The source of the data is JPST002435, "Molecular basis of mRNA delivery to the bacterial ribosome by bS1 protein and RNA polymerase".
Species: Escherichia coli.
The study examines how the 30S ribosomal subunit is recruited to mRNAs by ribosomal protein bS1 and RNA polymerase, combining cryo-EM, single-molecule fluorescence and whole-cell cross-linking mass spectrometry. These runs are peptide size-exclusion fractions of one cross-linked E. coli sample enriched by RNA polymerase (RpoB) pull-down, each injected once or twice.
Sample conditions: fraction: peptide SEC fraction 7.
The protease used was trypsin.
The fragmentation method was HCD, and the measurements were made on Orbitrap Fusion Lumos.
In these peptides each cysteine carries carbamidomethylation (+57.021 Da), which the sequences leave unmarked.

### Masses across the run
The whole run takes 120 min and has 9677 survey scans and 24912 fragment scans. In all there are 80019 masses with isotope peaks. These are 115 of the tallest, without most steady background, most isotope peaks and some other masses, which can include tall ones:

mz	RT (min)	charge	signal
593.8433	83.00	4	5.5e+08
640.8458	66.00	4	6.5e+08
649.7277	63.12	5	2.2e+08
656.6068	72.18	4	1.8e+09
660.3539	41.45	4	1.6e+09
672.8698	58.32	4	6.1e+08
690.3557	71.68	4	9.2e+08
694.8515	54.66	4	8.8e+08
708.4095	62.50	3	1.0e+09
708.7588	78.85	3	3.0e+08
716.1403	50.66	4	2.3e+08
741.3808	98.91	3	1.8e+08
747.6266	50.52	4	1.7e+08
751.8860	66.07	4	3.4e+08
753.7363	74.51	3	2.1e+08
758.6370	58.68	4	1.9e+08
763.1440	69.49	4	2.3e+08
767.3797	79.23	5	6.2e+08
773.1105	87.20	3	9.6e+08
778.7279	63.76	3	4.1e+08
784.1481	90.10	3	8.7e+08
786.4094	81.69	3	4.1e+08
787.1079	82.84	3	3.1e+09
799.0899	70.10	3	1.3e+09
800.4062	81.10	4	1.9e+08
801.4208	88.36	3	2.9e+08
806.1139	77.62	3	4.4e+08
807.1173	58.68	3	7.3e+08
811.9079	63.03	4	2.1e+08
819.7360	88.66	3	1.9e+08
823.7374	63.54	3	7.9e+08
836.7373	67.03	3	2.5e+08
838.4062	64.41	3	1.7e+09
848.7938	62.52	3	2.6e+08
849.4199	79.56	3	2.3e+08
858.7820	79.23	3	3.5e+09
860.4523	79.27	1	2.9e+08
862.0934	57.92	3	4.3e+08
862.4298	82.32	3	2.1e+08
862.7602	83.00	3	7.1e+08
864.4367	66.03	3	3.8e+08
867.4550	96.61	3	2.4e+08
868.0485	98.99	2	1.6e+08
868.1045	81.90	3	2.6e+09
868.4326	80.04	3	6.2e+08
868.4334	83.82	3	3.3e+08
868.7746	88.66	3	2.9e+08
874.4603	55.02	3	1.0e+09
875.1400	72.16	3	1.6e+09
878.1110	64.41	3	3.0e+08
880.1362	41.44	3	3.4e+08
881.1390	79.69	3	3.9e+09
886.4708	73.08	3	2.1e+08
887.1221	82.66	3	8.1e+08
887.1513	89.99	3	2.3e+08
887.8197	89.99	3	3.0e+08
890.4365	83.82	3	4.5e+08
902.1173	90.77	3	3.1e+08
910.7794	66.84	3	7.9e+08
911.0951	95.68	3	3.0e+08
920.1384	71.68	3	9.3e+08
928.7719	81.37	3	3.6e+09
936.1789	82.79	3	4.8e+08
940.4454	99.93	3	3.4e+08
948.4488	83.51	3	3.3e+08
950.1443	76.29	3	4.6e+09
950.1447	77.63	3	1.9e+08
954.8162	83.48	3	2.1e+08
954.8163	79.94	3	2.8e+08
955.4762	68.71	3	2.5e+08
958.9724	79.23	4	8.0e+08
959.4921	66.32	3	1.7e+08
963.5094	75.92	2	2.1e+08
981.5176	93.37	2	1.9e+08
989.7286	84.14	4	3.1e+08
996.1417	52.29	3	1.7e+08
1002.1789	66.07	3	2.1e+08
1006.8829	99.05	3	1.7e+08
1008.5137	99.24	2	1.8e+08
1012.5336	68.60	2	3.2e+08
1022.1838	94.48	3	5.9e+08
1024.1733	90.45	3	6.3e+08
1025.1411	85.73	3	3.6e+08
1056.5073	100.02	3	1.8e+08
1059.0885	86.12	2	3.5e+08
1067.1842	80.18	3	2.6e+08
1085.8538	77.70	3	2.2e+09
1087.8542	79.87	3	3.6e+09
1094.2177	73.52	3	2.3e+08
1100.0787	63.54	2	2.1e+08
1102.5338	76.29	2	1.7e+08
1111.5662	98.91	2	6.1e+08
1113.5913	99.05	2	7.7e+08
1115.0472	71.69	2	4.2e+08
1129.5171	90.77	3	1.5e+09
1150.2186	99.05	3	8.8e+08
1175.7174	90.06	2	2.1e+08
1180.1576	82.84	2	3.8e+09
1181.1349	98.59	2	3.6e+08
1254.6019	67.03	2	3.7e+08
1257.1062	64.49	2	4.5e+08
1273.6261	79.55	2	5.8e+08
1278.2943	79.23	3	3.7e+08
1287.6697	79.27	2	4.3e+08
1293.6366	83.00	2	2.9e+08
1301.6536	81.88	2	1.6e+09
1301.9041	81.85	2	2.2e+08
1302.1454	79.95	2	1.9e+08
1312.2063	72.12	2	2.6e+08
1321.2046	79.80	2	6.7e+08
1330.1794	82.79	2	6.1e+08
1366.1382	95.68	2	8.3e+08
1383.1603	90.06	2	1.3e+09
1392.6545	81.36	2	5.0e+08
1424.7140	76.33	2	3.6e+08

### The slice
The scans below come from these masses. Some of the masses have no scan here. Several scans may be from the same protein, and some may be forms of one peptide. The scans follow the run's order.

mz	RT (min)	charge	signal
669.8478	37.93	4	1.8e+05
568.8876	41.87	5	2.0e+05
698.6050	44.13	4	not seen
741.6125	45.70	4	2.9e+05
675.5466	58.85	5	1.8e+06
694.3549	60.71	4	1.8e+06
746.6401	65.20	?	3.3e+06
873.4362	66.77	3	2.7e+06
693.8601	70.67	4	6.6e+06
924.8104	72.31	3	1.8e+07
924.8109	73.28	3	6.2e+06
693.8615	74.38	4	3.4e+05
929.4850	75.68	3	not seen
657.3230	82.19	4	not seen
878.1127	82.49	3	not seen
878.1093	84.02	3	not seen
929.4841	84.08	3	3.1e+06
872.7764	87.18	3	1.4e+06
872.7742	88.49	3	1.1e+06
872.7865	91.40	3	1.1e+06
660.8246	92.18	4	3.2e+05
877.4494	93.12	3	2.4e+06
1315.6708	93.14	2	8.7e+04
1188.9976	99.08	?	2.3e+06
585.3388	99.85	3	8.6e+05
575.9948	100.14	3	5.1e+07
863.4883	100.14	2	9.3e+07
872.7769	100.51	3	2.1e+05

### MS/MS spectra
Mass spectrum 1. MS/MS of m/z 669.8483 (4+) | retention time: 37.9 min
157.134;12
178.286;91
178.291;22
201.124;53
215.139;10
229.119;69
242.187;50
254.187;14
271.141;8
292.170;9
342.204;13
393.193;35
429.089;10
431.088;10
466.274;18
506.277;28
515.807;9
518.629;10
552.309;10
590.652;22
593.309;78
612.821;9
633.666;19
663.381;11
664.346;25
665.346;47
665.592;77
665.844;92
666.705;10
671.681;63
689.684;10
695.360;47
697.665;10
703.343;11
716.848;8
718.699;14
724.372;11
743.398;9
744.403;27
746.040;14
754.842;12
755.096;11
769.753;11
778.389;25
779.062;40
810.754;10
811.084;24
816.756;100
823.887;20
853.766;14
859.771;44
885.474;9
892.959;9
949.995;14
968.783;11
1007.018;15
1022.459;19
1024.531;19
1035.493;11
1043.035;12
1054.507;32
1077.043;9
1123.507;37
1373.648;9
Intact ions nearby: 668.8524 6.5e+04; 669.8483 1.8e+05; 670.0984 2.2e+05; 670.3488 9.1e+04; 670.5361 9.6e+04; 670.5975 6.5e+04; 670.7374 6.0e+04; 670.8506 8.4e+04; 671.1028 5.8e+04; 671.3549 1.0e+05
Assigned peaks: 393.19 y3 | 506.28 y4 | 593.31 y5 | 664.35 y6 | 778.39 y7 | 1022.46 y9 | 1123.51 y10 | 1373.65 y12 | 823.89 y14 2+ | 1054.51 y18 2+ | 703.34 y18 3+ | 746.04 y19 3+ | 779.06 y20 3+ | 816.76 y21 3+ | 612.82 y21 4+ | 859.77 y22 3+ | 229.12 b2 | 342.20 b3 | 466.27 b8 2+ | 515.81 b9 2+ | 518.63 b13 3+ | 552.31 b14 3+ | 885.47 b15 2+ | 590.65 b15 3+ | 950.00 b16 2+ | 633.67 b16 3+ | 1007.02 b17 2+ | 671.68 b17 3+ | 695.36 b18 3+ | 724.37 b19 3+ | 1077.04 b19-H2O 2+ | 201.12 a2 | 665.35 precursor-H2O 4+ | 665.59 precursor-NH3 4+ | 215.14 LT internal | 665.84 precursor-NH3 4+ M+1
Sequences that fit:
1. VEIVKPQHVICHLTDENASISMR, probability 99%
From: DNA-directed RNA polymerase subunit alpha (rpoA, P0A7Z6)

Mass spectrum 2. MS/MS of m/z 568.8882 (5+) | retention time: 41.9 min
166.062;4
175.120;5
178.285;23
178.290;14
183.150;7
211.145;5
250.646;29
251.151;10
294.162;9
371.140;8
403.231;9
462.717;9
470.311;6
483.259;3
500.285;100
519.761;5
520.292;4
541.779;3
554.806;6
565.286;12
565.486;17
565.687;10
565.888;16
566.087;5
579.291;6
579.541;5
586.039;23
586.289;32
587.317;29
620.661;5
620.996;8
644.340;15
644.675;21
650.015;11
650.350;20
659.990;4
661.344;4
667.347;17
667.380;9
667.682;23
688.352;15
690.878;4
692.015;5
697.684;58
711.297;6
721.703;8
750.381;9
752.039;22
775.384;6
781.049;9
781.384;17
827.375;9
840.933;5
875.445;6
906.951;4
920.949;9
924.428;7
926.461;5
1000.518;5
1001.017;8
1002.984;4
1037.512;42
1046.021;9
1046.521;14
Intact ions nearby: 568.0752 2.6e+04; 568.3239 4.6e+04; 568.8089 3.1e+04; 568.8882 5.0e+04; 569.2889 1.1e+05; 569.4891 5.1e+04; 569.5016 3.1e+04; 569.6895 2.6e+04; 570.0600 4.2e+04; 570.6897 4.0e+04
Assigned peaks: 175.12 y1 | 403.23 y3 | 500.29 y4 | 250.65 y4 2+ | 587.32 y5 | 294.16 y5 2+ | 750.38 y6 | 251.15 b2 | 711.30 b6 | 620.66 b16 3+ | 644.34 b17 3+ | 1046.02 b18 2+ | 697.68 b18 3+ | 752.04 b19 3+ | 781.05 b20 3+ | 483.26 y4-NH3 | 1037.51 b18-NH3 2+ | 565.29 precursor-H2O 5+ | 565.49 precursor-NH3 5+ | 183.15 PI-CO internal | 211.15 PI internal | 565.69 precursor-NH3 5+ M+1 | 565.89 precursor-NH3 5+ M+2 | 566.09 precursor-NH3 5+ M+3 | 621.00 b16 3+ M+1 | 644.68 b17 3+ M+1 | 781.38 b20 3+ M+1 | 1046.52 b18 2+ M+1
Sequences that fit:
1. IHSEEDERPIGRLLVDACYSPVER, probability 90%
From: DNA-directed RNA polymerase subunit alpha (rpoA, P0A7Z6)

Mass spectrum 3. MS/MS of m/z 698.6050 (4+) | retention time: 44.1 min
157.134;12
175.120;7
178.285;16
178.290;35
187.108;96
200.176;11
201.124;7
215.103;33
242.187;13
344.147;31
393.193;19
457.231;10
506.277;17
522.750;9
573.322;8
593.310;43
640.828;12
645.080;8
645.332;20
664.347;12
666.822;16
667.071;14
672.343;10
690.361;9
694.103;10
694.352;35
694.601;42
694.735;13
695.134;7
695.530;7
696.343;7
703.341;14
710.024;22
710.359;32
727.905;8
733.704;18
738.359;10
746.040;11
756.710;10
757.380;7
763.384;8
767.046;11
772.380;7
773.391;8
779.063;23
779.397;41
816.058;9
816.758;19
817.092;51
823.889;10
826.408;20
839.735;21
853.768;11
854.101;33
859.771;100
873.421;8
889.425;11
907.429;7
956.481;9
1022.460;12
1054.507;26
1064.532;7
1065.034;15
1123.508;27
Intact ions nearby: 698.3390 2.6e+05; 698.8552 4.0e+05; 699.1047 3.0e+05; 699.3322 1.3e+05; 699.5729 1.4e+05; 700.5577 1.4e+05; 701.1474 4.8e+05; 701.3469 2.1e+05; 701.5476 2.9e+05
Compared with scan 1, the neutral mass is about 115.03 Da heavier. The peaks in common include that scan's y10, y14 2+, y18 2+, y18 3+, y19 3+, y20 3+, y21 3+ and y22 3+. Shifted by that mass, divided by the ion's charge: scan 1's b2 to 344.15 (b3 here), b3 to 457.23 (b4 here), b9 2+ to 573.32 (b10 2+ here), b17 2+ to 1064.53 (b18 2+ here), b17 3+ to 710.02 (b18 3+ here).
Assigned peaks: 175.12 y1 | 393.19 y3 | 506.28 y4 | 593.31 y5 | 664.35 y6 | 907.43 y8 | 1022.46 y9 | 1123.51 y10 | 823.89 y14 2+ | 873.42 y15 2+ | 1054.51 y18 2+ | 703.34 y18 3+ | 746.04 y19 3+ | 779.06 y20 3+ | 816.76 y21 3+ | 859.77 y22 3+ | 645.08 y22 4+ | 215.10 b2 | 344.15 b3 | 457.23 b4 | 573.32 b10 2+ | 1064.53 b18 2+ | 710.02 b18 3+ | 733.70 b19 3+ | 889.43 y8-H2O | 187.11 a2 | 694.10 precursor-H2O 4+ | 694.35 precursor-NH3 4+ | 201.12 SI internal | 645.33 y22 4+ M+1 | 694.60 precursor-NH3 4+ M+1 | 710.36 b18 3+ M+1 | 779.40 y20 3+ M+1 | 817.09 y21 3+ M+1 | 1065.03 b18 2+ M+1
Sequences that fit:
1. DVEIVKPQHVICHLTDENASISMR, probability 99%
From: DNA-directed RNA polymerase subunit alpha (rpoA, P0A7Z6)

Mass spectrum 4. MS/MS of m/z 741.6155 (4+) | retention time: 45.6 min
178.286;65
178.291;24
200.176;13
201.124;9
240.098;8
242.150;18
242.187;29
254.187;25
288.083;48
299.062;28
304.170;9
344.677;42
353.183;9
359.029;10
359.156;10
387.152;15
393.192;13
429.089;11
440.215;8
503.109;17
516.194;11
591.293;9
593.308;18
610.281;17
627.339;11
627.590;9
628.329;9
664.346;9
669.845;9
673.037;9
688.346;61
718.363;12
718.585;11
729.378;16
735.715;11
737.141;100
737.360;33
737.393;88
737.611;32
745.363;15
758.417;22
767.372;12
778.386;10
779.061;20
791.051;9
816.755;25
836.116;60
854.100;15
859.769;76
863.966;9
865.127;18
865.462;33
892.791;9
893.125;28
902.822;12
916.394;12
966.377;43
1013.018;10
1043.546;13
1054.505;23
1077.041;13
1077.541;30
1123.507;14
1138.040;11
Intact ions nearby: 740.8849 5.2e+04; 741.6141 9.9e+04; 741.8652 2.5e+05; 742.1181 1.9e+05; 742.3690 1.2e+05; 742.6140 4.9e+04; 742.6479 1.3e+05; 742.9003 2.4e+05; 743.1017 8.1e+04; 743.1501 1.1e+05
Against scan 3, the neutral mass is about 172.04 Da heavier. Recurring here: that scan's y3, y5, y6, y10, y18 2+, y20 3+, y21 3+ and y22 3+. Moved by the same mass, divided by the ion's charge: that scan's b2 to 387.15 (b4 here), b3 to 516.19 (b5 here), b18 3+ to 767.37 (b20 3+ here), b19 3+ to 791.05 (b21 3+ here).
Assigned peaks: 393.19 y3 | 593.31 y5 | 664.35 y6 | 778.39 y7 | 1123.51 y10 | 1054.51 y18 2+ | 779.06 y20 3+ | 816.76 y21 3+ | 859.77 y22 3+ | 892.79 y23 3+ | 669.85 y23 4+ | 288.08 b3 | 387.15 b4 | 516.19 b5 | 767.37 b20 3+ | 791.05 b21 3+ | 610.28 y11-NH3 2+ | 359.16 a4 | 737.36 precursor-NH3 4+ | 737.61 precursor-NH3 4+ M+1
Sequences that fit:
1. DGDVEIVKPQHVICHLTDENASISMR, probability 90%
From: DNA-directed RNA polymerase subunit alpha (rpoA, P0A7Z6)

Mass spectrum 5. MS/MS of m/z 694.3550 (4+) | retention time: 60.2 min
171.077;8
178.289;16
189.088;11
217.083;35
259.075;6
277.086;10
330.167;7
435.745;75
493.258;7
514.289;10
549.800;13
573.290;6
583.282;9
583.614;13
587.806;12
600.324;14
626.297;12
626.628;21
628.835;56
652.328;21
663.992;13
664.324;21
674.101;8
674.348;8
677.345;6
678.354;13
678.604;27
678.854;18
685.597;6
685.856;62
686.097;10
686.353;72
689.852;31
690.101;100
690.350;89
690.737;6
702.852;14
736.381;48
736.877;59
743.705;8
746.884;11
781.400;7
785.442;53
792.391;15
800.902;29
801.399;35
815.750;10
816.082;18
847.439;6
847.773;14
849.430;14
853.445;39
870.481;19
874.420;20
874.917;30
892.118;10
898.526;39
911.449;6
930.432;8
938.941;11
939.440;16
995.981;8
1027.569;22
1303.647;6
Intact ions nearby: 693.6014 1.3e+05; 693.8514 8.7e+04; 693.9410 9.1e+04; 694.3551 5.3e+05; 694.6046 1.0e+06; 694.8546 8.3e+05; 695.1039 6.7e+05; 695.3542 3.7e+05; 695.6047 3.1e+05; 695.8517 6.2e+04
Assigned peaks: 870.48 y7 | 435.75 y7 2+ | 493.26 y8 2+ | 549.80 y9 2+ | 600.32 y10 2+ | 628.84 y11 2+ | 685.86 y12 2+ | 736.38 y13 2+ | 800.90 y14 2+ | 874.42 y15 2+ | 583.28 y15 3+ | 938.94 y16 2+ | 626.30 y16 3+ | 663.99 y17 3+ | 815.75 y21 3+ | 853.45 y22 3+ | 217.08 b2 | 330.17 b3 | 573.29 b5 | 785.44 b7 | 898.53 b8 | 1027.57 b9 | 514.29 b9 2+ | 587.81 b10 2+ | 1303.65 b11 | 652.33 b11 2+ | 702.85 b12 2+ | 677.35 y12-NH3 2+ | 792.39 y14-NH3 2+ | 930.43 y16-NH3 2+ | 189.09 a2 | 678.35 precursor-CH4SO 4+ | 689.85 precursor-H2O 4+ | 690.10 precursor-NH3 4+ | 259.08 EM[+15.9949]-H2O internal | 277.09 EM[+15.9949] internal | 583.61 y15 3+ M+1 | 626.63 y16 3+ M+1 | 664.32 y17 3+ M+1 | 678.60 precursor-CH4SO 4+ M+1 | 678.85 precursor-CH4SO 4+ M+2 | 686.35 y12 2+ M+1 | 690.35 precursor-NH3 4+ M+1 | 736.88 y13 2+ M+1 | 801.40 y14 2+ M+1 | 816.08 y21 3+ M+1 | 874.92 y15 2+ M+1 | 939.44 y16 2+ M+1
Sequences that fit:
1. TDLDKLVIEM[+15.9949]ETNGTIDPEEAIRR, probability 99%
From: DNA-directed RNA polymerase subunit alpha (rpoA, P0A7Z6)

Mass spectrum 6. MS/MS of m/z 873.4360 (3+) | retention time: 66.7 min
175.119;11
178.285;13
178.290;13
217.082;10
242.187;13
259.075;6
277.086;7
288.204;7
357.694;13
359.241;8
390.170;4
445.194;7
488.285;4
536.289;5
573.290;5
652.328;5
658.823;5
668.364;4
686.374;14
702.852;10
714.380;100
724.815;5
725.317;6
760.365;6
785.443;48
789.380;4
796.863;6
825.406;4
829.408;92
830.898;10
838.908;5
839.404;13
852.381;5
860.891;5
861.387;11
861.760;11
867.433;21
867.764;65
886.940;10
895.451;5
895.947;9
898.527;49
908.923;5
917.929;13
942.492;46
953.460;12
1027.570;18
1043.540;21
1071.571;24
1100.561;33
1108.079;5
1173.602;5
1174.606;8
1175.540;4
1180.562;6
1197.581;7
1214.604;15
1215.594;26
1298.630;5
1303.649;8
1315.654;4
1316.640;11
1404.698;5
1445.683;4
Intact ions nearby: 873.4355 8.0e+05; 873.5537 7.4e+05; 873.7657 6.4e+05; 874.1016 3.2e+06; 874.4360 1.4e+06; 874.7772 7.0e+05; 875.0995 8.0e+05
Compared with scan 5, this peptide measures about 156.10 Da lighter. Shared peaks include scan 5's b2, b5, b7, b8, b9, b11, b11 2+ and b12 2+. Moved by the same mass, divided by the ion's charge: scan 5's y7 to 714.38 (y6 here), y7 2+ to 357.69 (y6 2+ here), y16 2+ to 860.89 (y15 2+ here).
Assigned peaks: 175.12 y1 | 288.20 y2 | 359.24 y3 | 488.29 y4 | 714.38 y6 | 357.69 y6 2+ | 829.41 y7 | 942.49 y8 | 1043.54 y9 | 1100.56 y10 | 1214.60 y11 | 1315.65 y12 | 860.89 y15 2+ | 217.08 b2 | 445.19 b4 | 573.29 b5 | 686.37 b6 | 785.44 b7 | 898.53 b8 | 1027.57 b9 | 1174.61 b10 | 1303.65 b11 | 652.33 b11 2+ | 1404.70 b12 | 702.85 b12 2+ | 838.91 b15 2+ | 895.45 b16 2+ | 1197.58 y11-NH3 | 1298.63 y12-NH3 | 852.38 y15-NH3 2+ | 908.92 y16-NH3 2+ | 668.36 b6-H2O | 886.94 b16-NH3 2+ | 867.43 precursor-H2O 3+ | 867.76 precursor-NH3 3+ | 242.19 KL internal | 259.08 EM[+15.9949]-H2O internal | 277.09 EM[+15.9949] internal | 390.17 IEM[+15.9949] internal | 895.95 b16 2+ M+1
Sequences that fit:
1. TDLDKLVIEM[+15.9949]ETNGTIDPEEAIR, probability 99%
From: DNA-directed RNA polymerase subunit alpha (rpoA, P0A7Z6)

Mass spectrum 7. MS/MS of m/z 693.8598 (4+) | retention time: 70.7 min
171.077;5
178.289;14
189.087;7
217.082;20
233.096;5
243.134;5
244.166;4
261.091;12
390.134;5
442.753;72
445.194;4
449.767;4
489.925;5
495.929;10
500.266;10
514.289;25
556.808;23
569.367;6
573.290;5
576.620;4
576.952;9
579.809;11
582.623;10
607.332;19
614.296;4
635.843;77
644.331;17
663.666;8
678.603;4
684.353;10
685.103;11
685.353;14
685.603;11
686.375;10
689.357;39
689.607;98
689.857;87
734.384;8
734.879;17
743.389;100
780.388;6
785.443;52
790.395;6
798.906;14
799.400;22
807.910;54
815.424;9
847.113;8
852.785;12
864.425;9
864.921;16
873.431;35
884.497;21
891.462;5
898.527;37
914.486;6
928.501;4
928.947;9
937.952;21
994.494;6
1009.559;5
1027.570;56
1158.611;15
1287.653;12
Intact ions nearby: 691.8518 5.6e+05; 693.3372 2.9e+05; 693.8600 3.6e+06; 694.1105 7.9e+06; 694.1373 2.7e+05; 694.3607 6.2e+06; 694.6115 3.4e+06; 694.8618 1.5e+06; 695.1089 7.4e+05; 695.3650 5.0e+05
Assigned peaks: 884.50 y7 | 442.75 y7 2+ | 500.27 y8 2+ | 556.81 y9 2+ | 607.33 y10 2+ | 635.84 y11 2+ | 743.39 y13 2+ | 495.93 y13 3+ | 807.91 y14 2+ | 873.43 y15 2+ | 582.62 y15 3+ | 937.95 y16 2+ | 994.49 y17 2+ | 852.79 y22 3+ | 217.08 b2 | 445.19 b4 | 573.29 b5 | 686.38 b6 | 785.44 b7 | 898.53 b8 | 449.77 b8 2+ | 1027.57 b9 | 514.29 b9 2+ | 1158.61 b10 | 579.81 b10 2+ | 1287.65 b11 | 644.33 b11 2+ | 780.39 b14 2+ | 684.35 y12-NH3 2+ | 734.38 y13-H2O 2+ | 734.88 y13-NH3 2+ | 798.91 y14-H2O 2+ | 799.40 y14-NH3 2+ | 864.43 y15-H2O 2+ | 864.92 y15-NH3 2+ | 928.95 y16-H2O 2+ | 1009.56 b9-H2O | 189.09 a2 | 689.36 precursor-H2O 4+ | 689.61 precursor-NH3 4+ | 233.10 EM-CO internal | 243.13 IE internal | 261.09 EM internal | 390.13 EME internal | 689.86 precursor-NH3 4+ M+1
Sequences that fit:
1. TDLDKLVIEMETNGTIDPEE[+14.0157]AIRR, probability 35%
2. TDLDKLVIEMETNGTIDPE[+14.0157]EAIRR, probability 35%
3. TDLDKLVIEMETNGTIDPEEAIR[+14.0157]R, probability 15%
From: DNA-directed RNA polymerase subunit alpha (rpoA, P0A7Z6)

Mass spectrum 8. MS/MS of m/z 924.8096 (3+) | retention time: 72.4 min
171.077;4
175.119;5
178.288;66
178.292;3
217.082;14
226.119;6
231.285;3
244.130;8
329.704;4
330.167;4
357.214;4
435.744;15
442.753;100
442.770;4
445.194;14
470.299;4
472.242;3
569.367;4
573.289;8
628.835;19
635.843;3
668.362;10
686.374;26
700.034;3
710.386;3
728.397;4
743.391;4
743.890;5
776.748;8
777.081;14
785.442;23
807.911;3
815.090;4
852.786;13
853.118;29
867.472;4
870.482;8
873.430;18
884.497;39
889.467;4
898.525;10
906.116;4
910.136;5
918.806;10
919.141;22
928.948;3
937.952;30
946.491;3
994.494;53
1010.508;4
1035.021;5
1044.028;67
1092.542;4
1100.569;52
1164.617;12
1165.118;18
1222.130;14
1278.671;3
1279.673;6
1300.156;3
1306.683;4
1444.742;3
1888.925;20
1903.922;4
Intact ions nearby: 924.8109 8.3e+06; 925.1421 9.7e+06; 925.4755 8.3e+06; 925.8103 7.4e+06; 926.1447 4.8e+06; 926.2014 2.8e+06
Assigned peaks: 175.12 y1 | 329.70 y5 2+ | 884.50 y7 | 442.75 y7 2+ | 635.84 y11 2+ | 743.39 y13 2+ | 807.91 y14 2+ | 873.43 y15 2+ | 937.95 y16 2+ | 994.49 y17 2+ | 1044.03 y18 2+ | 1100.57 y19 2+ | 1164.62 y20 2+ | 1222.13 y21 2+ | 815.09 y21 3+ | 1278.67 y22 2+ | 852.79 y22 3+ | 217.08 b2 | 330.17 b3 | 445.19 b4 | 573.29 b5 | 686.37 b6 | 785.44 b7 | 898.53 b8 | 1888.93 b17 | 867.47 y7-NH3 | 928.95 y16-H2O 2+ | 1035.02 y18-H2O 2+ | 668.36 b6-H2O | 918.81 precursor-H2O 3+ | 919.14 precursor-NH3 3+ | 244.13 DK internal | 357.21 LDK internal | 470.30 LDKL internal | 472.24 DLDK internal | 710.39 PEE[+14.0157]AIR internal | 743.89 y13 2+ M+1 | 853.12 y22 3+ M+1 | 1165.12 y20 2+ M+1
Sequences that fit:
1. TDLDKLVIEMETNGTIDPEE[+14.0157]AIRR, probability 50%
2. TDLDKLVIEMETNGTIDPEEAIR[+14.0157]R, probability 25%
3. TDLDKLVIEMETNGTIDPE[+14.0157]EAIRR, probability 15%
From: DNA-directed RNA polymerase subunit alpha (rpoA, P0A7Z6)

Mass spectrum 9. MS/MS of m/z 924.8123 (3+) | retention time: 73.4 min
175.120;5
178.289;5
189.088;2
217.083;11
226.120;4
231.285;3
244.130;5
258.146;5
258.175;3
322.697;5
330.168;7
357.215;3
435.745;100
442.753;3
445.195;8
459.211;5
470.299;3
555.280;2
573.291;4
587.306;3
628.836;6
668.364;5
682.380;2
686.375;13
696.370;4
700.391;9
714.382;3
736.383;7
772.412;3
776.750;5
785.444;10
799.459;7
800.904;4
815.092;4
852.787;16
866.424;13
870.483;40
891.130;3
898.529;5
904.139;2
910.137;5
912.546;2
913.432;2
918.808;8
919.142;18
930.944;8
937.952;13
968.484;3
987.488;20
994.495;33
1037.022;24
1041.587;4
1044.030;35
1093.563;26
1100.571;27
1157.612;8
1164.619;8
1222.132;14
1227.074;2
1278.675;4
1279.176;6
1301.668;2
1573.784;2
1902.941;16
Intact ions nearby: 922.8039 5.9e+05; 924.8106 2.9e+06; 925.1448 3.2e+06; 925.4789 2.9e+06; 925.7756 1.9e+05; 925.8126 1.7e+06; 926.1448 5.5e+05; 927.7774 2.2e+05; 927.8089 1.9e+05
Against scan 5, the neutral mass is about 1.98 Da lighter. The peaks in common include scan 5's b5, b7, b8, y7, y7 2+, y11 2+, y13 2+ and y14 2+. Shifted by that mass, divided by the ion's charge: that scan's b11 to 1301.67, y16 2+ to 937.95, y21 3+ to 815.09, y22 3+ to 852.79.
Assigned peaks: 175.12 y1 | 258.18 y4 2+ | 322.70 y5 2+ | 870.48 y7 | 435.75 y7 2+ | 628.84 y11 2+ | 736.38 y13 2+ | 800.90 y14 2+ | 866.42 y15 2+ | 937.95 y16 2+ | 994.50 y17 2+ | 1044.03 y18 2+ | 1100.57 y19 2+ | 1164.62 y20 2+ | 1222.13 y21 2+ | 815.09 y21 3+ | 1278.68 y22 2+ | 852.79 y22 3+ | 891.13 y23 3+ | 217.08 b2 | 330.17 b3 | 445.20 b4 | 573.29 b5 | 686.38 b6 | 785.44 b7 | 898.53 b8 | 1041.59 b9 | 1301.67 b11 | 1573.78 b14 | 1902.94 b17 | 968.48 y8-NH3 | 555.28 b5-H2O | 668.36 b6-H2O | 189.09 a2 | 918.81 precursor-H2O 3+ | 919.14 precursor-NH3 3+ | 244.13 DK internal | 357.22 LDK internal | 470.30 LDKL internal | 696.37 PEEAIR internal | 1279.18 y22 2+ M+1
Sequences that fit:
1. TDLDKLVIE[+14.0157]METNGTIDPEEAIRR, probability 85%
From: DNA-directed RNA polymerase subunit alpha (rpoA, P0A7Z6)

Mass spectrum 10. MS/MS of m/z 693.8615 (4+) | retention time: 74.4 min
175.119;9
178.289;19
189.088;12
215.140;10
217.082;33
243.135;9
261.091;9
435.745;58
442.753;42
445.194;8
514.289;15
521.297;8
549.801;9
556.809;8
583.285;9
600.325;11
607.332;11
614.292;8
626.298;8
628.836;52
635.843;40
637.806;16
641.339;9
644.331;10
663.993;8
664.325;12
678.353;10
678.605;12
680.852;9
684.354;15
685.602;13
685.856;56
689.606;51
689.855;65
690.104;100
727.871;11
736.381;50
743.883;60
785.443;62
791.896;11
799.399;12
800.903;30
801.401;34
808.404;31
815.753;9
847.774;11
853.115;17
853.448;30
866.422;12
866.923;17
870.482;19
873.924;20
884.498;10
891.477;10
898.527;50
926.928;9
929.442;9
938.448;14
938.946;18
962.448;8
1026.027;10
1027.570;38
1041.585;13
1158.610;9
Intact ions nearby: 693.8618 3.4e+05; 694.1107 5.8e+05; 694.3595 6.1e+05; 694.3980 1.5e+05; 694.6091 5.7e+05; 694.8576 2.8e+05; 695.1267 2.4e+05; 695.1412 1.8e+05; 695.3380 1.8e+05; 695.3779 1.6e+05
Assigned peaks: no ion series assigned
Sequences that fit: unknown

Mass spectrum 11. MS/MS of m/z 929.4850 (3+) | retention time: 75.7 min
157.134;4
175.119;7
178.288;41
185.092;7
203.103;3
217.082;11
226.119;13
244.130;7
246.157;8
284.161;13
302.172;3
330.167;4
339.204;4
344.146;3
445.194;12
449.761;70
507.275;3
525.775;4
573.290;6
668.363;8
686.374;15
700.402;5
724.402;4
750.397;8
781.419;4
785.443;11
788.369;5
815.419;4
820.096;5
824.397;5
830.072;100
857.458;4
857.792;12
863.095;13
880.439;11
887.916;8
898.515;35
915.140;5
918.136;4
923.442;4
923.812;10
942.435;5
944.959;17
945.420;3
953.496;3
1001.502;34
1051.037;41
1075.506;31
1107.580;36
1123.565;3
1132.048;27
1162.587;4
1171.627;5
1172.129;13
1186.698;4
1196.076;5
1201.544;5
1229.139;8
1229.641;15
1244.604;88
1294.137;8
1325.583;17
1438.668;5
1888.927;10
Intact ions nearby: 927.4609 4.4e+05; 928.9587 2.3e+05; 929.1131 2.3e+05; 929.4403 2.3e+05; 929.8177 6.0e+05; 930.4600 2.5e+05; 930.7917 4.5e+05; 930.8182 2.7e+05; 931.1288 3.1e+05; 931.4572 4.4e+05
Assigned peaks: 175.12 y1 | 507.28 y8 2+ | 750.40 y13 2+ | 880.44 y15 2+ | 1001.50 y17 2+ | 1051.04 y18 2+ | 1107.58 y19 2+ | 1171.63 y20 2+ | 1229.14 y21 2+ | 857.46 y22 3+ | 217.08 b2 | 330.17 b3 | 445.19 b4 | 573.29 b5 | 686.37 b6 | 785.44 b7 | 1888.93 b17 | 944.96 b17 2+ | 668.36 b6-H2O | 302.17 a3 | 923.81 precursor-NH3 3+ | 244.13 DK internal | 344.15 DLD internal | 724.40 PE[+14.0157]E[+14.0157]AIR internal | 857.79 y22 3+ M+1 | 1172.13 y20 2+ M+1 | 1229.64 y21 2+ M+1
Sequences that fit:
1. TDLDKLVIEMETNGTIDPE[+14.0157]E[+14.0157]AIRR, probability 45%
2. TDLDKLVIEMETNGTIDPE[+14.0157]EAIR[+14.0157]R, probability 20%
3. TDLDKLVIEMETNGTIDPEE[+14.0157]AIR[+14.0157]R, probability 20%
From: DNA-directed RNA polymerase subunit alpha (rpoA, P0A7Z6)

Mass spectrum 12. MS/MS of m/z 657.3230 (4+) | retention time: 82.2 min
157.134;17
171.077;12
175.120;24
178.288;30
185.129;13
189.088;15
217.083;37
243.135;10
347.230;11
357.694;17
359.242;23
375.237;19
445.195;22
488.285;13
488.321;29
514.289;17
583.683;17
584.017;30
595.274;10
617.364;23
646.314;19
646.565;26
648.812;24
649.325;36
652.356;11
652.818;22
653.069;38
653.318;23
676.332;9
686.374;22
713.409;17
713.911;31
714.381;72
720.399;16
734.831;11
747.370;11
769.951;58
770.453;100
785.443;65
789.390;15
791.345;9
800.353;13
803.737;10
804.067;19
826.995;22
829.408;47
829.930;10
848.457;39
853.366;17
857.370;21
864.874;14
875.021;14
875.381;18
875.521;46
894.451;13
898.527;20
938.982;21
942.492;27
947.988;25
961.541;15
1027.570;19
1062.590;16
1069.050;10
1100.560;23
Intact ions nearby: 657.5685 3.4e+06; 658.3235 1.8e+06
Compared with scan 6, this peptide measures about 7.98 Da heavier. Recurring here: that scan's y1, y3, y4, y6, y6 2+, y7, y8 and y10. Shifted by that mass, divided by the ion's charge: scan 6's y15 2+ to 864.87.
Assigned peaks: 175.12 y1 | 359.24 y3 | 488.29 y4 | 714.38 y6 | 357.69 y6 2+ | 829.41 y7 | 942.49 y8 | 1100.56 y10 | 734.83 y13 2+ | 800.35 y14 2+ | 864.87 y15 2+ | 804.07 y21 3+ | 217.08 b2 | 445.20 b4 | 686.37 b6 | 785.44 b7 | 898.53 b8 | 1027.57 b9 | 514.29 b9 2+ | 649.33 y12-H2O 2+ | 791.35 y14-H2O 2+ | 189.09 a2 | 652.82 precursor-H2O 4+ | 653.07 precursor-NH3 4+ | 157.13 AI-CO internal | 185.13 AI internal | 243.14 IE internal | 653.32 precursor-NH3 4+ M+1
Sequences that fit:
1. TDLDKLVIEMETNGTIDPEEAIR plus an aluminium ion in place of three protons (+23.958 Da), site not determined, probability 90%
From: DNA-directed RNA polymerase subunit alpha (rpoA, P0A7Z6)

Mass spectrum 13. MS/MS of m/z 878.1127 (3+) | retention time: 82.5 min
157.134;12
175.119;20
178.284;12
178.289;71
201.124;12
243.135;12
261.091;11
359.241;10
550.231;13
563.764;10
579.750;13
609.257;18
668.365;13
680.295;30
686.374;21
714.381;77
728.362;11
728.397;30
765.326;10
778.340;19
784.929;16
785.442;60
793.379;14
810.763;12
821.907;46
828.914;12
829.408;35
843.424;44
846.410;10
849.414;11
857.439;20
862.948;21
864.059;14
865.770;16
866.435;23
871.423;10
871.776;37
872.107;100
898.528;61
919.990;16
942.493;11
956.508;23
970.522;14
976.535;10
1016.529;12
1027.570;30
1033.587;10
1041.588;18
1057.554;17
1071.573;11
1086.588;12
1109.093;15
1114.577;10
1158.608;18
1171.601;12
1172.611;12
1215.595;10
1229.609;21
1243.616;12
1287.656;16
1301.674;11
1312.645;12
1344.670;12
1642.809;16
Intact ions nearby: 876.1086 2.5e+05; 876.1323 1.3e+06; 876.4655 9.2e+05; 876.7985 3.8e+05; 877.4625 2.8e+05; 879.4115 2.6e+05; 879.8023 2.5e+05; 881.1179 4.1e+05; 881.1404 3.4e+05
Assigned peaks: no ion series assigned
Sequences that fit: unassigned

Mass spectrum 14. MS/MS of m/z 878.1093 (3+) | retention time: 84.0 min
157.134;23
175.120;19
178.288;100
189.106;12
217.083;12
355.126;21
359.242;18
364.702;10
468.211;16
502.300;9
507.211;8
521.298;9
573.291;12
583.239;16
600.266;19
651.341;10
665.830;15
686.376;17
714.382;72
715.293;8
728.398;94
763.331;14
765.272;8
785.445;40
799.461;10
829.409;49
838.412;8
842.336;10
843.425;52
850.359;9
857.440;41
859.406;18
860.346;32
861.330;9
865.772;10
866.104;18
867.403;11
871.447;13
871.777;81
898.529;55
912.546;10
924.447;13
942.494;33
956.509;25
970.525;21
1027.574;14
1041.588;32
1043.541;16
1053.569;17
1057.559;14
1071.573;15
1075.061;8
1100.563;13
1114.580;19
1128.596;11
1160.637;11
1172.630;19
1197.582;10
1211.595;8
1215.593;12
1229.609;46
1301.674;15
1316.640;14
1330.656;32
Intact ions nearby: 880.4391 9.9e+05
Against scan 6, this peptide measures about 14.02 Da heavier. Recurring here: that scan's b2, b5, b6, b7, b8, b9, y1 and y3. Shifted by that mass, divided by the ion's charge: scan 6's y4 to 502.30, y6 to 728.40, y6 2+ to 364.70, y7 to 843.43, y8 to 956.51.
Assigned peaks: 175.12 y1 | 359.24 y3 | 502.30 y4 | 728.40 y6 | 364.70 y6 2+ | 843.43 y7 | 956.51 y8 | 1057.56 y9 | 1114.58 y10 | 924.45 y16 2+ | 217.08 b2 | 573.29 b5 | 686.38 b6 | 785.45 b7 | 898.53 b8 | 1027.57 b9 | 1229.61 b22 2+ | 1211.60 y11-NH3
Sequences that fit:
1. TDLDKLVIEM[+15.9949]ETNGTIDPEE[+14.0157]AIR, probability 80%
From: DNA-directed RNA polymerase subunit alpha (rpoA, P0A7Z6), if the peptide is right

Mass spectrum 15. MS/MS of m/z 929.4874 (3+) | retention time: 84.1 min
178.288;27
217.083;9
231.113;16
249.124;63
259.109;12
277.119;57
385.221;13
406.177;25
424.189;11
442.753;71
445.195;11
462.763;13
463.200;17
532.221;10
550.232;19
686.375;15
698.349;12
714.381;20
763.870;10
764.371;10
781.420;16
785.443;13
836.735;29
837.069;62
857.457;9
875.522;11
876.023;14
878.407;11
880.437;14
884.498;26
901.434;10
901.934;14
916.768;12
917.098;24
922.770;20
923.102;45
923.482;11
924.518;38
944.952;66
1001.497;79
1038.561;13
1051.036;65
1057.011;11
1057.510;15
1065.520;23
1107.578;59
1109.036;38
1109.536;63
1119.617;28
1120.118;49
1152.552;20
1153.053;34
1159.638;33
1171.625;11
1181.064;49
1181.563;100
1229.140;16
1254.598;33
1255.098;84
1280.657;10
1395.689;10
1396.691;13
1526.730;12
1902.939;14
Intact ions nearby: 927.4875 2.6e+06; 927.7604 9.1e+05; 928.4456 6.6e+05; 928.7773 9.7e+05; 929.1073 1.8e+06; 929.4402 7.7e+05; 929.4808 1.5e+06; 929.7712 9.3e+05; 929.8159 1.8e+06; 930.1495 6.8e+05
Assigned peaks: no ion series assigned
Sequences that fit: none found

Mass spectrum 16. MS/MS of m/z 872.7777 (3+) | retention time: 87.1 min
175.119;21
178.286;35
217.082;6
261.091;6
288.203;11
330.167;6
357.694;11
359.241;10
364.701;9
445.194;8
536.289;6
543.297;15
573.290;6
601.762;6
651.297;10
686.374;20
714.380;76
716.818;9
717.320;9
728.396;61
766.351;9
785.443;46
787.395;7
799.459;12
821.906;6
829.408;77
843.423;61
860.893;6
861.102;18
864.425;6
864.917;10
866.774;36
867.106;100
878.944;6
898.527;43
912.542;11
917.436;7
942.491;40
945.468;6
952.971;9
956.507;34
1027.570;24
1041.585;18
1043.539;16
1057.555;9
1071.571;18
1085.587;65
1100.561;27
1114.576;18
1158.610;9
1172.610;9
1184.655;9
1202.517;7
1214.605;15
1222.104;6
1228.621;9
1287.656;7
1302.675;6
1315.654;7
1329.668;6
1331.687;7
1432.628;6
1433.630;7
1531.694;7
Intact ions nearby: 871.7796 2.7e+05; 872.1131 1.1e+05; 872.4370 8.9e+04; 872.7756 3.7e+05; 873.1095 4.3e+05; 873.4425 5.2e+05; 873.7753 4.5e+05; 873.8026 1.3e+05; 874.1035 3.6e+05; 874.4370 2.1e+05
Assigned peaks: 175.12 y1 | 288.20 y2 | 359.24 y3 | 714.38 y6 | 357.69 y6 2+ | 829.41 y7 | 942.49 y8 | 1043.54 y9 | 1100.56 y10 | 1214.61 y11 | 1315.65 y12 | 217.08 b2 | 330.17 b3 | 445.19 b4 | 573.29 b5 | 686.37 b6 | 785.44 b7 | 898.53 b8 | 1027.57 b9 | 1158.61 b10 | 787.40 b14 2+ | 866.77 precursor-H2O 3+ | 867.11 precursor-NH3 3+ | 261.09 EM internal
Sequences that fit:
1. TDLDKLVIEME[+14.0157]TNGTIDPEEAIR, probability 50%
2. TDLDKLVIE[+14.0157]METNGTIDPEEAIR, probability 10%
3. TDLDKLVIEMETNGTIDPE[+14.0157]EAIR, probability 5%
4. TDLDKLVIEMETNGTIDPEE[+14.0157]AIR, probability 5%
From: DNA-directed RNA polymerase subunit alpha (rpoA, P0A7Z6), if the peptide is right

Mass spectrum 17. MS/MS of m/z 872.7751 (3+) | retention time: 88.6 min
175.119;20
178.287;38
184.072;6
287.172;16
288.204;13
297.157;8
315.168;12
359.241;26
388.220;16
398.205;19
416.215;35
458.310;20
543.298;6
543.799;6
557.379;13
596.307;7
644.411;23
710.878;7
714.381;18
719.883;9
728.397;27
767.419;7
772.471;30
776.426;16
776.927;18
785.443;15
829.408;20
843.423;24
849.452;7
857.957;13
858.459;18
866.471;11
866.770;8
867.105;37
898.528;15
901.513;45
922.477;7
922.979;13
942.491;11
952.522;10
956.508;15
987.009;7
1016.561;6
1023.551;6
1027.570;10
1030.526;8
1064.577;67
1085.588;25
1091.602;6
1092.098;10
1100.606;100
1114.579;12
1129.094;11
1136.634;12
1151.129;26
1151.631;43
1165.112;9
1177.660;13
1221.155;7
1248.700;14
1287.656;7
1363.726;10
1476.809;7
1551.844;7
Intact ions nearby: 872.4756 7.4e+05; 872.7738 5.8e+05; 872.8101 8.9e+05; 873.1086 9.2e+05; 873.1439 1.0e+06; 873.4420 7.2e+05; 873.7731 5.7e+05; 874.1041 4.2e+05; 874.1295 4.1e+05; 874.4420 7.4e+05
Assigned peaks: 175.12 y1 | 288.20 y2 | 359.24 y3 | 728.40 y6 | 843.42 y7 | 956.51 y8 | 1114.58 y10 | 785.44 b7 | 898.53 b8 | 1027.57 b9 | 1287.66 b11 | 866.77 precursor-H2O 3+ | 867.11 precursor-NH3 3+
Sequences that fit:
1. TDLDKLVIEMETNGTIDPE[+14.0157]EAIR, probability 35%
2. TDLDKLVIEMETNGTIDPEE[+14.0157]AIR, probability 35%
3. TDLDKLVIEMETNGTID[+14.0157]PEEAIR, probability 15%
From: DNA-directed RNA polymerase subunit alpha (rpoA, P0A7Z6)

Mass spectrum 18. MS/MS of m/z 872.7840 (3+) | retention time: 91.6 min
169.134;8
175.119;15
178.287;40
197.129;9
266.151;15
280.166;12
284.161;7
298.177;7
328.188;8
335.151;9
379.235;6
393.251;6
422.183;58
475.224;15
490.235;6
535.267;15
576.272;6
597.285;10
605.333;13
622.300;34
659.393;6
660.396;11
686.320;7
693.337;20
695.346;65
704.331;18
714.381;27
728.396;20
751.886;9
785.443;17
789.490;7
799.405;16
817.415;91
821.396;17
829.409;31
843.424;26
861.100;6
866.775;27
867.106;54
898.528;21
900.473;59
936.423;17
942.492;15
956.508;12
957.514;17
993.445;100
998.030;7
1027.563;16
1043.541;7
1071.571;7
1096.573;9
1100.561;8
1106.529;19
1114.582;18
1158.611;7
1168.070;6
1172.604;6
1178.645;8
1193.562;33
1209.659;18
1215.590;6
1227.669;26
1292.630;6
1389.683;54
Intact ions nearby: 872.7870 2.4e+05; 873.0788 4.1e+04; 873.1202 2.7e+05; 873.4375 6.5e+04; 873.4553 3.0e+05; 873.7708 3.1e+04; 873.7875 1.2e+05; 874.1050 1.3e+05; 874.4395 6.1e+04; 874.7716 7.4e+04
Assigned peaks: 175.12 y1 | 714.38 y6 | 829.41 y7 | 942.49 y8 | 1043.54 y9 | 1100.56 y10 | 785.44 b7 | 898.53 b8 | 1027.56 b9 | 1158.61 b10 | 866.78 precursor-H2O 3+ | 867.11 precursor-NH3 3+
Sequences that fit:
1. TDLDKLVIEME[+14.0157]TNGTIDPEEAIR, probability 20%
2. TDLDKLVIEMETNGTIDPE[+14.0157]EAIR, probability 5%
3. TDLDKLVIEMETNGTIDPEE[+14.0157]AIR, probability 5%
From: DNA-directed RNA polymerase subunit alpha (rpoA, P0A7Z6), if the peptide is right

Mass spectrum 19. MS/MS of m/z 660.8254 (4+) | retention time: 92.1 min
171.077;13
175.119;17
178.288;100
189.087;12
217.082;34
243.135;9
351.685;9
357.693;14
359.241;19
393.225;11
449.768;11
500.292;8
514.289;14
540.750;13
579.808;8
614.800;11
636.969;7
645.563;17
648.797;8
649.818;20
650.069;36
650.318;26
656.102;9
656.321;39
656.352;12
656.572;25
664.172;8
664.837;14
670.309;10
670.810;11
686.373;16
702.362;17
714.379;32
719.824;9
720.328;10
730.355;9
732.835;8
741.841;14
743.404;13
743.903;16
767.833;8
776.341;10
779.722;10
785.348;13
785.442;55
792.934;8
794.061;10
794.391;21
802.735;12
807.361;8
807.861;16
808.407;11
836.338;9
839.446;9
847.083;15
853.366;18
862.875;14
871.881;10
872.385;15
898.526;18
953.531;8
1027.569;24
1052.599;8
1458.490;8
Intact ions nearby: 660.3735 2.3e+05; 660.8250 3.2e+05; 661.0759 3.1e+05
Assigned peaks: 175.12 y1 | 359.24 y3 | 714.38 y6 | 357.69 y6 2+ | 807.36 y14 2+ | 871.88 y15 2+ | 847.08 y22 3+ | 217.08 b2 | 686.37 b6 | 785.44 b7 | 393.23 b7 2+ | 898.53 b8 | 449.77 b8 2+ | 1027.57 b9 | 514.29 b9 2+ | 649.82 y12-NH3 2+ | 862.88 y15-H2O 2+ | 189.09 a2 | 656.32 precursor-H2O 4+ | 656.57 precursor-NH3 4+ | 650.32 y12-NH3 2+ M+1 | 872.39 y15 2+ M+1
Sequences that fit:
1. TDLDKLVIEM[+15.9949]ETNGTIDPEEAIR, carrying a sodium ion in place of a proton (+21.982 Da) at an undetermined site, probability 40%
From: DNA-directed RNA polymerase subunit alpha (rpoA, P0A7Z6), if the peptide is right

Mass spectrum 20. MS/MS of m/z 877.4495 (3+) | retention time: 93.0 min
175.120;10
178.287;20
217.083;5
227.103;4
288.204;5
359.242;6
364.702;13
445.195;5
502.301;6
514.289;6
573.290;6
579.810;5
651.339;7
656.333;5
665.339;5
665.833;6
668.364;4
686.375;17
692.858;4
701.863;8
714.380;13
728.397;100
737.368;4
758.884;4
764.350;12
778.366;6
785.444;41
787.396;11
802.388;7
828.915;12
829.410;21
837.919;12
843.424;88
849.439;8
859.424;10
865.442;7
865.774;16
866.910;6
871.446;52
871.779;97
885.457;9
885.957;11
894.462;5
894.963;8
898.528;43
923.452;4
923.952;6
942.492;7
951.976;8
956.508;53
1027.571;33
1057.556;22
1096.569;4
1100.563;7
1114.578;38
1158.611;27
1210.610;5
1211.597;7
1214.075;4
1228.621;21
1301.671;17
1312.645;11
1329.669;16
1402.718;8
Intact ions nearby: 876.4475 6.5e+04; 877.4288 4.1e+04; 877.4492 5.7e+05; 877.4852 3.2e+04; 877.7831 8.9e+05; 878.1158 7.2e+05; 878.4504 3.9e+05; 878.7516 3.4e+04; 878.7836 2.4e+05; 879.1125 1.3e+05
Relative to scan 9, this peptide measures about 142.09 Da lighter. The peaks in common include scan 9's b2, b4, b5, b6, b7, b8, b11 and y1. Moved by the same mass, divided by the ion's charge: scan 9's y7 to 728.40 (y6 here), y7 2+ to 364.70 (y6 2+ here), y13 2+ to 665.34 (y12 2+ here), y16 2+ to 866.91 (y15 2+ here), y17 2+ to 923.45 (y16 2+ here).
Assigned peaks: 175.12 y1 | 288.20 y2 | 359.24 y3 | 502.30 y4 | 728.40 y6 | 364.70 y6 2+ | 843.42 y7 | 956.51 y8 | 1057.56 y9 | 1114.58 y10 | 1228.62 y11 | 1329.67 y12 | 665.34 y12 2+ | 802.39 y14 2+ | 866.91 y15 2+ | 923.45 y16 2+ | 217.08 b2 | 445.20 b4 | 573.29 b5 | 686.38 b6 | 785.44 b7 | 898.53 b8 | 1027.57 b9 | 514.29 b9 2+ | 1158.61 b10 | 579.81 b10 2+ | 1301.67 b11 | 651.34 b11 2+ | 1402.72 b12 | 701.86 b12 2+ | 758.88 b13 2+ | 787.40 b14 2+ | 837.92 b15 2+ | 894.46 b16 2+ | 951.98 b17 2+ | 1096.57 y10-H2O | 1210.61 y11-H2O | 1211.60 y11-NH3 | 1312.65 y12-NH3 | 656.33 y12-H2O 2+ | 668.36 b6-H2O | 692.86 b12-H2O 2+ | 828.92 b15-H2O 2+ | 829.41 b15-NH3 2+ | 885.46 b16-H2O 2+ | 885.96 b16-NH3 2+ | 871.45 precursor-H2O 3+ | 871.78 precursor-NH3 3+ | 227.10 PE internal | 894.96 b16 2+ M+1 | 923.95 y16 2+ M+1
Sequences that fit:
1. TDLDKLVIEME[+14.0157]TNGTIDPEE[+14.0157]AIR, probability 85%
From: DNA-directed RNA polymerase subunit alpha (rpoA, P0A7Z6)

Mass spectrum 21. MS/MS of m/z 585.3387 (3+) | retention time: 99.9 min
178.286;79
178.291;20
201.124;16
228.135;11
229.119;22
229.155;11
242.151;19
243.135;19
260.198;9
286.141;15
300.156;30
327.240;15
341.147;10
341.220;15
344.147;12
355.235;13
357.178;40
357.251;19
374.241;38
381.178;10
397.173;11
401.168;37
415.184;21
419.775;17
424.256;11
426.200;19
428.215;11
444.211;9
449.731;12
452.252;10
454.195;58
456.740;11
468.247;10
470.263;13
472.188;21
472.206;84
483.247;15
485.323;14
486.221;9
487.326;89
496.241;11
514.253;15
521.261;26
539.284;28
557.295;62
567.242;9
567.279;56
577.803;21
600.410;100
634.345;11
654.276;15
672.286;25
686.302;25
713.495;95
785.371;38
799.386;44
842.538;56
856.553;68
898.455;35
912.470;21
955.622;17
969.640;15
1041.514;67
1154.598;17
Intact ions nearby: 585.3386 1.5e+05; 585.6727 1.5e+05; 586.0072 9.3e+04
Assigned peaks: 260.20 y2 | 374.24 y3 | 487.33 y4 | 600.41 y5 | 713.50 y6 | 357.25 y6 2+ | 856.55 y7 | 969.64 y8 | 485.32 y8 2+ | 300.16 b3 | 428.22 b4 | 672.29 b6 | 785.37 b7 | 898.46 b8 | 1041.51 b9 | 1154.60 b10 | 419.78 y7-H2O 2+ | 654.28 b6-H2O | 341.22 LLN internal | 357.18 VQE internal | 472.21 VQED internal | 486.22 QEDI internal
Sequences that fit:
1. E[+14.0157]GVQEDILE[+14.0157]ILLNLK, probability 55%
2. EGVQE[+14.0157]DILE[+14.0157]ILLNLK, probability 25%
3. EGVQED[+14.0157]ILE[+14.0157]ILLNLK, probability 10%
From: DNA-directed RNA polymerase subunit alpha (rpoA, P0A7Z6)

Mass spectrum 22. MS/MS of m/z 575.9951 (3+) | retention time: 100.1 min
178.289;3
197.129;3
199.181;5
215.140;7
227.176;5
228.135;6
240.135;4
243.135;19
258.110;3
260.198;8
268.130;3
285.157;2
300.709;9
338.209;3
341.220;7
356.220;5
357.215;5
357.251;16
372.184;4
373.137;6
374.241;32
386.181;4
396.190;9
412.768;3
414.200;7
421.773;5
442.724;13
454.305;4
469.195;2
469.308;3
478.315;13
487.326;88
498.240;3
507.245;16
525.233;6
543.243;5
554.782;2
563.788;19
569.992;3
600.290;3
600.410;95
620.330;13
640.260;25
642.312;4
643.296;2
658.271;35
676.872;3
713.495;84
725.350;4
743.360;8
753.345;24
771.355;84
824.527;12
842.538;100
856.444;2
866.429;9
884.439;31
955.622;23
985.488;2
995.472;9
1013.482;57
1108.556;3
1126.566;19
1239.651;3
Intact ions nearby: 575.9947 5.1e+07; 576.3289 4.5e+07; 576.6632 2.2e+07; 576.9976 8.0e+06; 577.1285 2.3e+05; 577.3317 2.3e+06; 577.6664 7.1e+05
Assigned peaks: 260.20 y2 | 374.24 y3 | 487.33 y4 | 600.41 y5 | 300.71 y5 2+ | 713.50 y6 | 357.25 y6 2+ | 842.54 y7 | 421.77 y7 2+ | 955.62 y8 | 478.32 y8 2+ | 414.20 b4 | 543.24 b5 | 658.27 b6 | 771.36 b7 | 884.44 b8 | 1013.48 b9 | 1126.57 b10 | 1239.65 b11 | 357.22 y3-NH3 | 824.53 y7-H2O | 412.77 y7-H2O 2+ | 469.31 y8-H2O 2+ | 268.13 b3-H2O | 396.19 b4-H2O | 525.23 b5-H2O | 640.26 b6-H2O | 753.35 b7-H2O | 866.43 b8-H2O | 995.47 b9-H2O | 1108.56 b10-H2O | 743.36 a7 | 856.44 a8 | 985.49 a9 | 569.99 precursor-H2O 3+ | 199.18 IL-CO internal | 215.14 LE-CO internal | 227.18 IL internal | 228.14 VQ internal | 243.14 LE internal | 258.11 QE internal | 285.16 GVQ internal | 338.21 ILE-H2O internal | 341.22 LLN internal | 356.22 ILE internal | 373.14 QED internal | 454.31 ILLN internal
Sequences that fit:
1. EGVQEDILEILLNLK, probability 99%
From: DNA-directed RNA polymerase subunit alpha (rpoA, P0A7Z6)

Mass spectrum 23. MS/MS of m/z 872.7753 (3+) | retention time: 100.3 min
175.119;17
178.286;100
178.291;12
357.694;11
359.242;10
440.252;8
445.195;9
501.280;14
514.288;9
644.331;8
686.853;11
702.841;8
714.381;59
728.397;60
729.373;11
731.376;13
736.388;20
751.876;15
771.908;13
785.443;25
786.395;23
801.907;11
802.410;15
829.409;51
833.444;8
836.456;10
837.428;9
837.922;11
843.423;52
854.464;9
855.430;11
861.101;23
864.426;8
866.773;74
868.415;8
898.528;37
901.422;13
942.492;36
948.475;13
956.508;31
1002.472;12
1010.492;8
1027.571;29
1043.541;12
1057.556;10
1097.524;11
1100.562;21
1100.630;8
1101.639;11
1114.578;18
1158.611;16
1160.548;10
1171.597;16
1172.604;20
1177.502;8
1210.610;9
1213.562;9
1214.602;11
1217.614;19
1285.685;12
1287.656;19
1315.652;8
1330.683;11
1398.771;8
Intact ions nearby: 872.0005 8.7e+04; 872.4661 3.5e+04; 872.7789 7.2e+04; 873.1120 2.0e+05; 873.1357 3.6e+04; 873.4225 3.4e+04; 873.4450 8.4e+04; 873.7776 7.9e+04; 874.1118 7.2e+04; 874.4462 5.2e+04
Assigned peaks: no ion series assigned
Sequences that fit: unknown

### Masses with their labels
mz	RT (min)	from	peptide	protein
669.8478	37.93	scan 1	VEIVKPQHVICHLTDENASISMR	rpoA
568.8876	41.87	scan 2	IHSEEDERPIGRLLVDACYSPVER	rpoA
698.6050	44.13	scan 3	DVEIVKPQHVICHLTDENASISMR	rpoA
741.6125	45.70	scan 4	DGDVEIVKPQHVICHLTDENASISMR	rpoA
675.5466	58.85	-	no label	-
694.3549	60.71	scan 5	TDLDKLVIEM[+15.9949]ETNGTIDPEEAIRR	rpoA
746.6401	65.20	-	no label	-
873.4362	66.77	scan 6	TDLDKLVIEM[+15.9949]ETNGTIDPEEAIR	rpoA
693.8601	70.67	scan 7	TDLDKLVIEMETNGTIDPEE[+14.0157]AIRR (site uncertain)	rpoA
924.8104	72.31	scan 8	TDLDKLVIEMETNGTIDPEE[+14.0157]AIRR (site uncertain)	rpoA
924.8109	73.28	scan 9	TDLDKLVIE[+14.0157]METNGTIDPEEAIRR	rpoA
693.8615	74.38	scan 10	no label	-
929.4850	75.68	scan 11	TDLDKLVIEMETNGTIDPE[+14.0157]E[+14.0157]AIRR (site uncertain)	rpoA
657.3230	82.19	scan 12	TDLDKLVIEMETNGTIDPEEAIR and an aluminium ion in place of three protons (+23.958 Da), position not fixed by the fragments	rpoA
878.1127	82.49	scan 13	no label	-
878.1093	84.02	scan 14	TDLDKLVIEM[+15.9949]ETNGTIDPEE[+14.0157]AIR (uncertain)	rpoA, if the peptide is right
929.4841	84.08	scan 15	no label	-
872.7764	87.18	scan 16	TDLDKLVIEME[+14.0157]TNGTIDPEEAIR (only a guess)	rpoA, if the peptide is right
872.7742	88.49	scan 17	TDLDKLVIEMETNGTIDPE[+14.0157]EAIR (site uncertain)	rpoA
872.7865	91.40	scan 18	TDLDKLVIEME[+14.0157]TNGTIDPEEAIR (only a guess)	rpoA, if the peptide is right
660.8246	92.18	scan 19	TDLDKLVIEM[+15.9949]ETNGTIDPEEAIR with a sodium ion in place of a proton (+21.982 Da); the site is not settled (only a guess)	rpoA, if the peptide is right
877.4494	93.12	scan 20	TDLDKLVIEME[+14.0157]TNGTIDPEE[+14.0157]AIR	rpoA
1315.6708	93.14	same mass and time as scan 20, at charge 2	TDLDKLVIEME[+14.0157]TNGTIDPEE[+14.0157]AIR	rpoA
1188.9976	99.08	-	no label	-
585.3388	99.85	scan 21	E[+14.0157]GVQEDILE[+14.0157]ILLNLK (site uncertain)	rpoA
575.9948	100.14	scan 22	EGVQEDILEILLNLK	rpoA
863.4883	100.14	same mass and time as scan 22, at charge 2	EGVQEDILEILLNLK	rpoA
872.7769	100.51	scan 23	no label	-

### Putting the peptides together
- Scans 1, 2, 3, 4, 5, 6, 7, 8, 9, 11, 12, 17, 20, 21 and 22: 7 peptides of DNA-directed RNA polymerase subunit alpha (rpoA, P0A7Z6). These scans cover residues 72-86, 118-143, 159-182 and 196-219 of its 329 residues. Scans 14, 16, 18 and 19 may belong here too.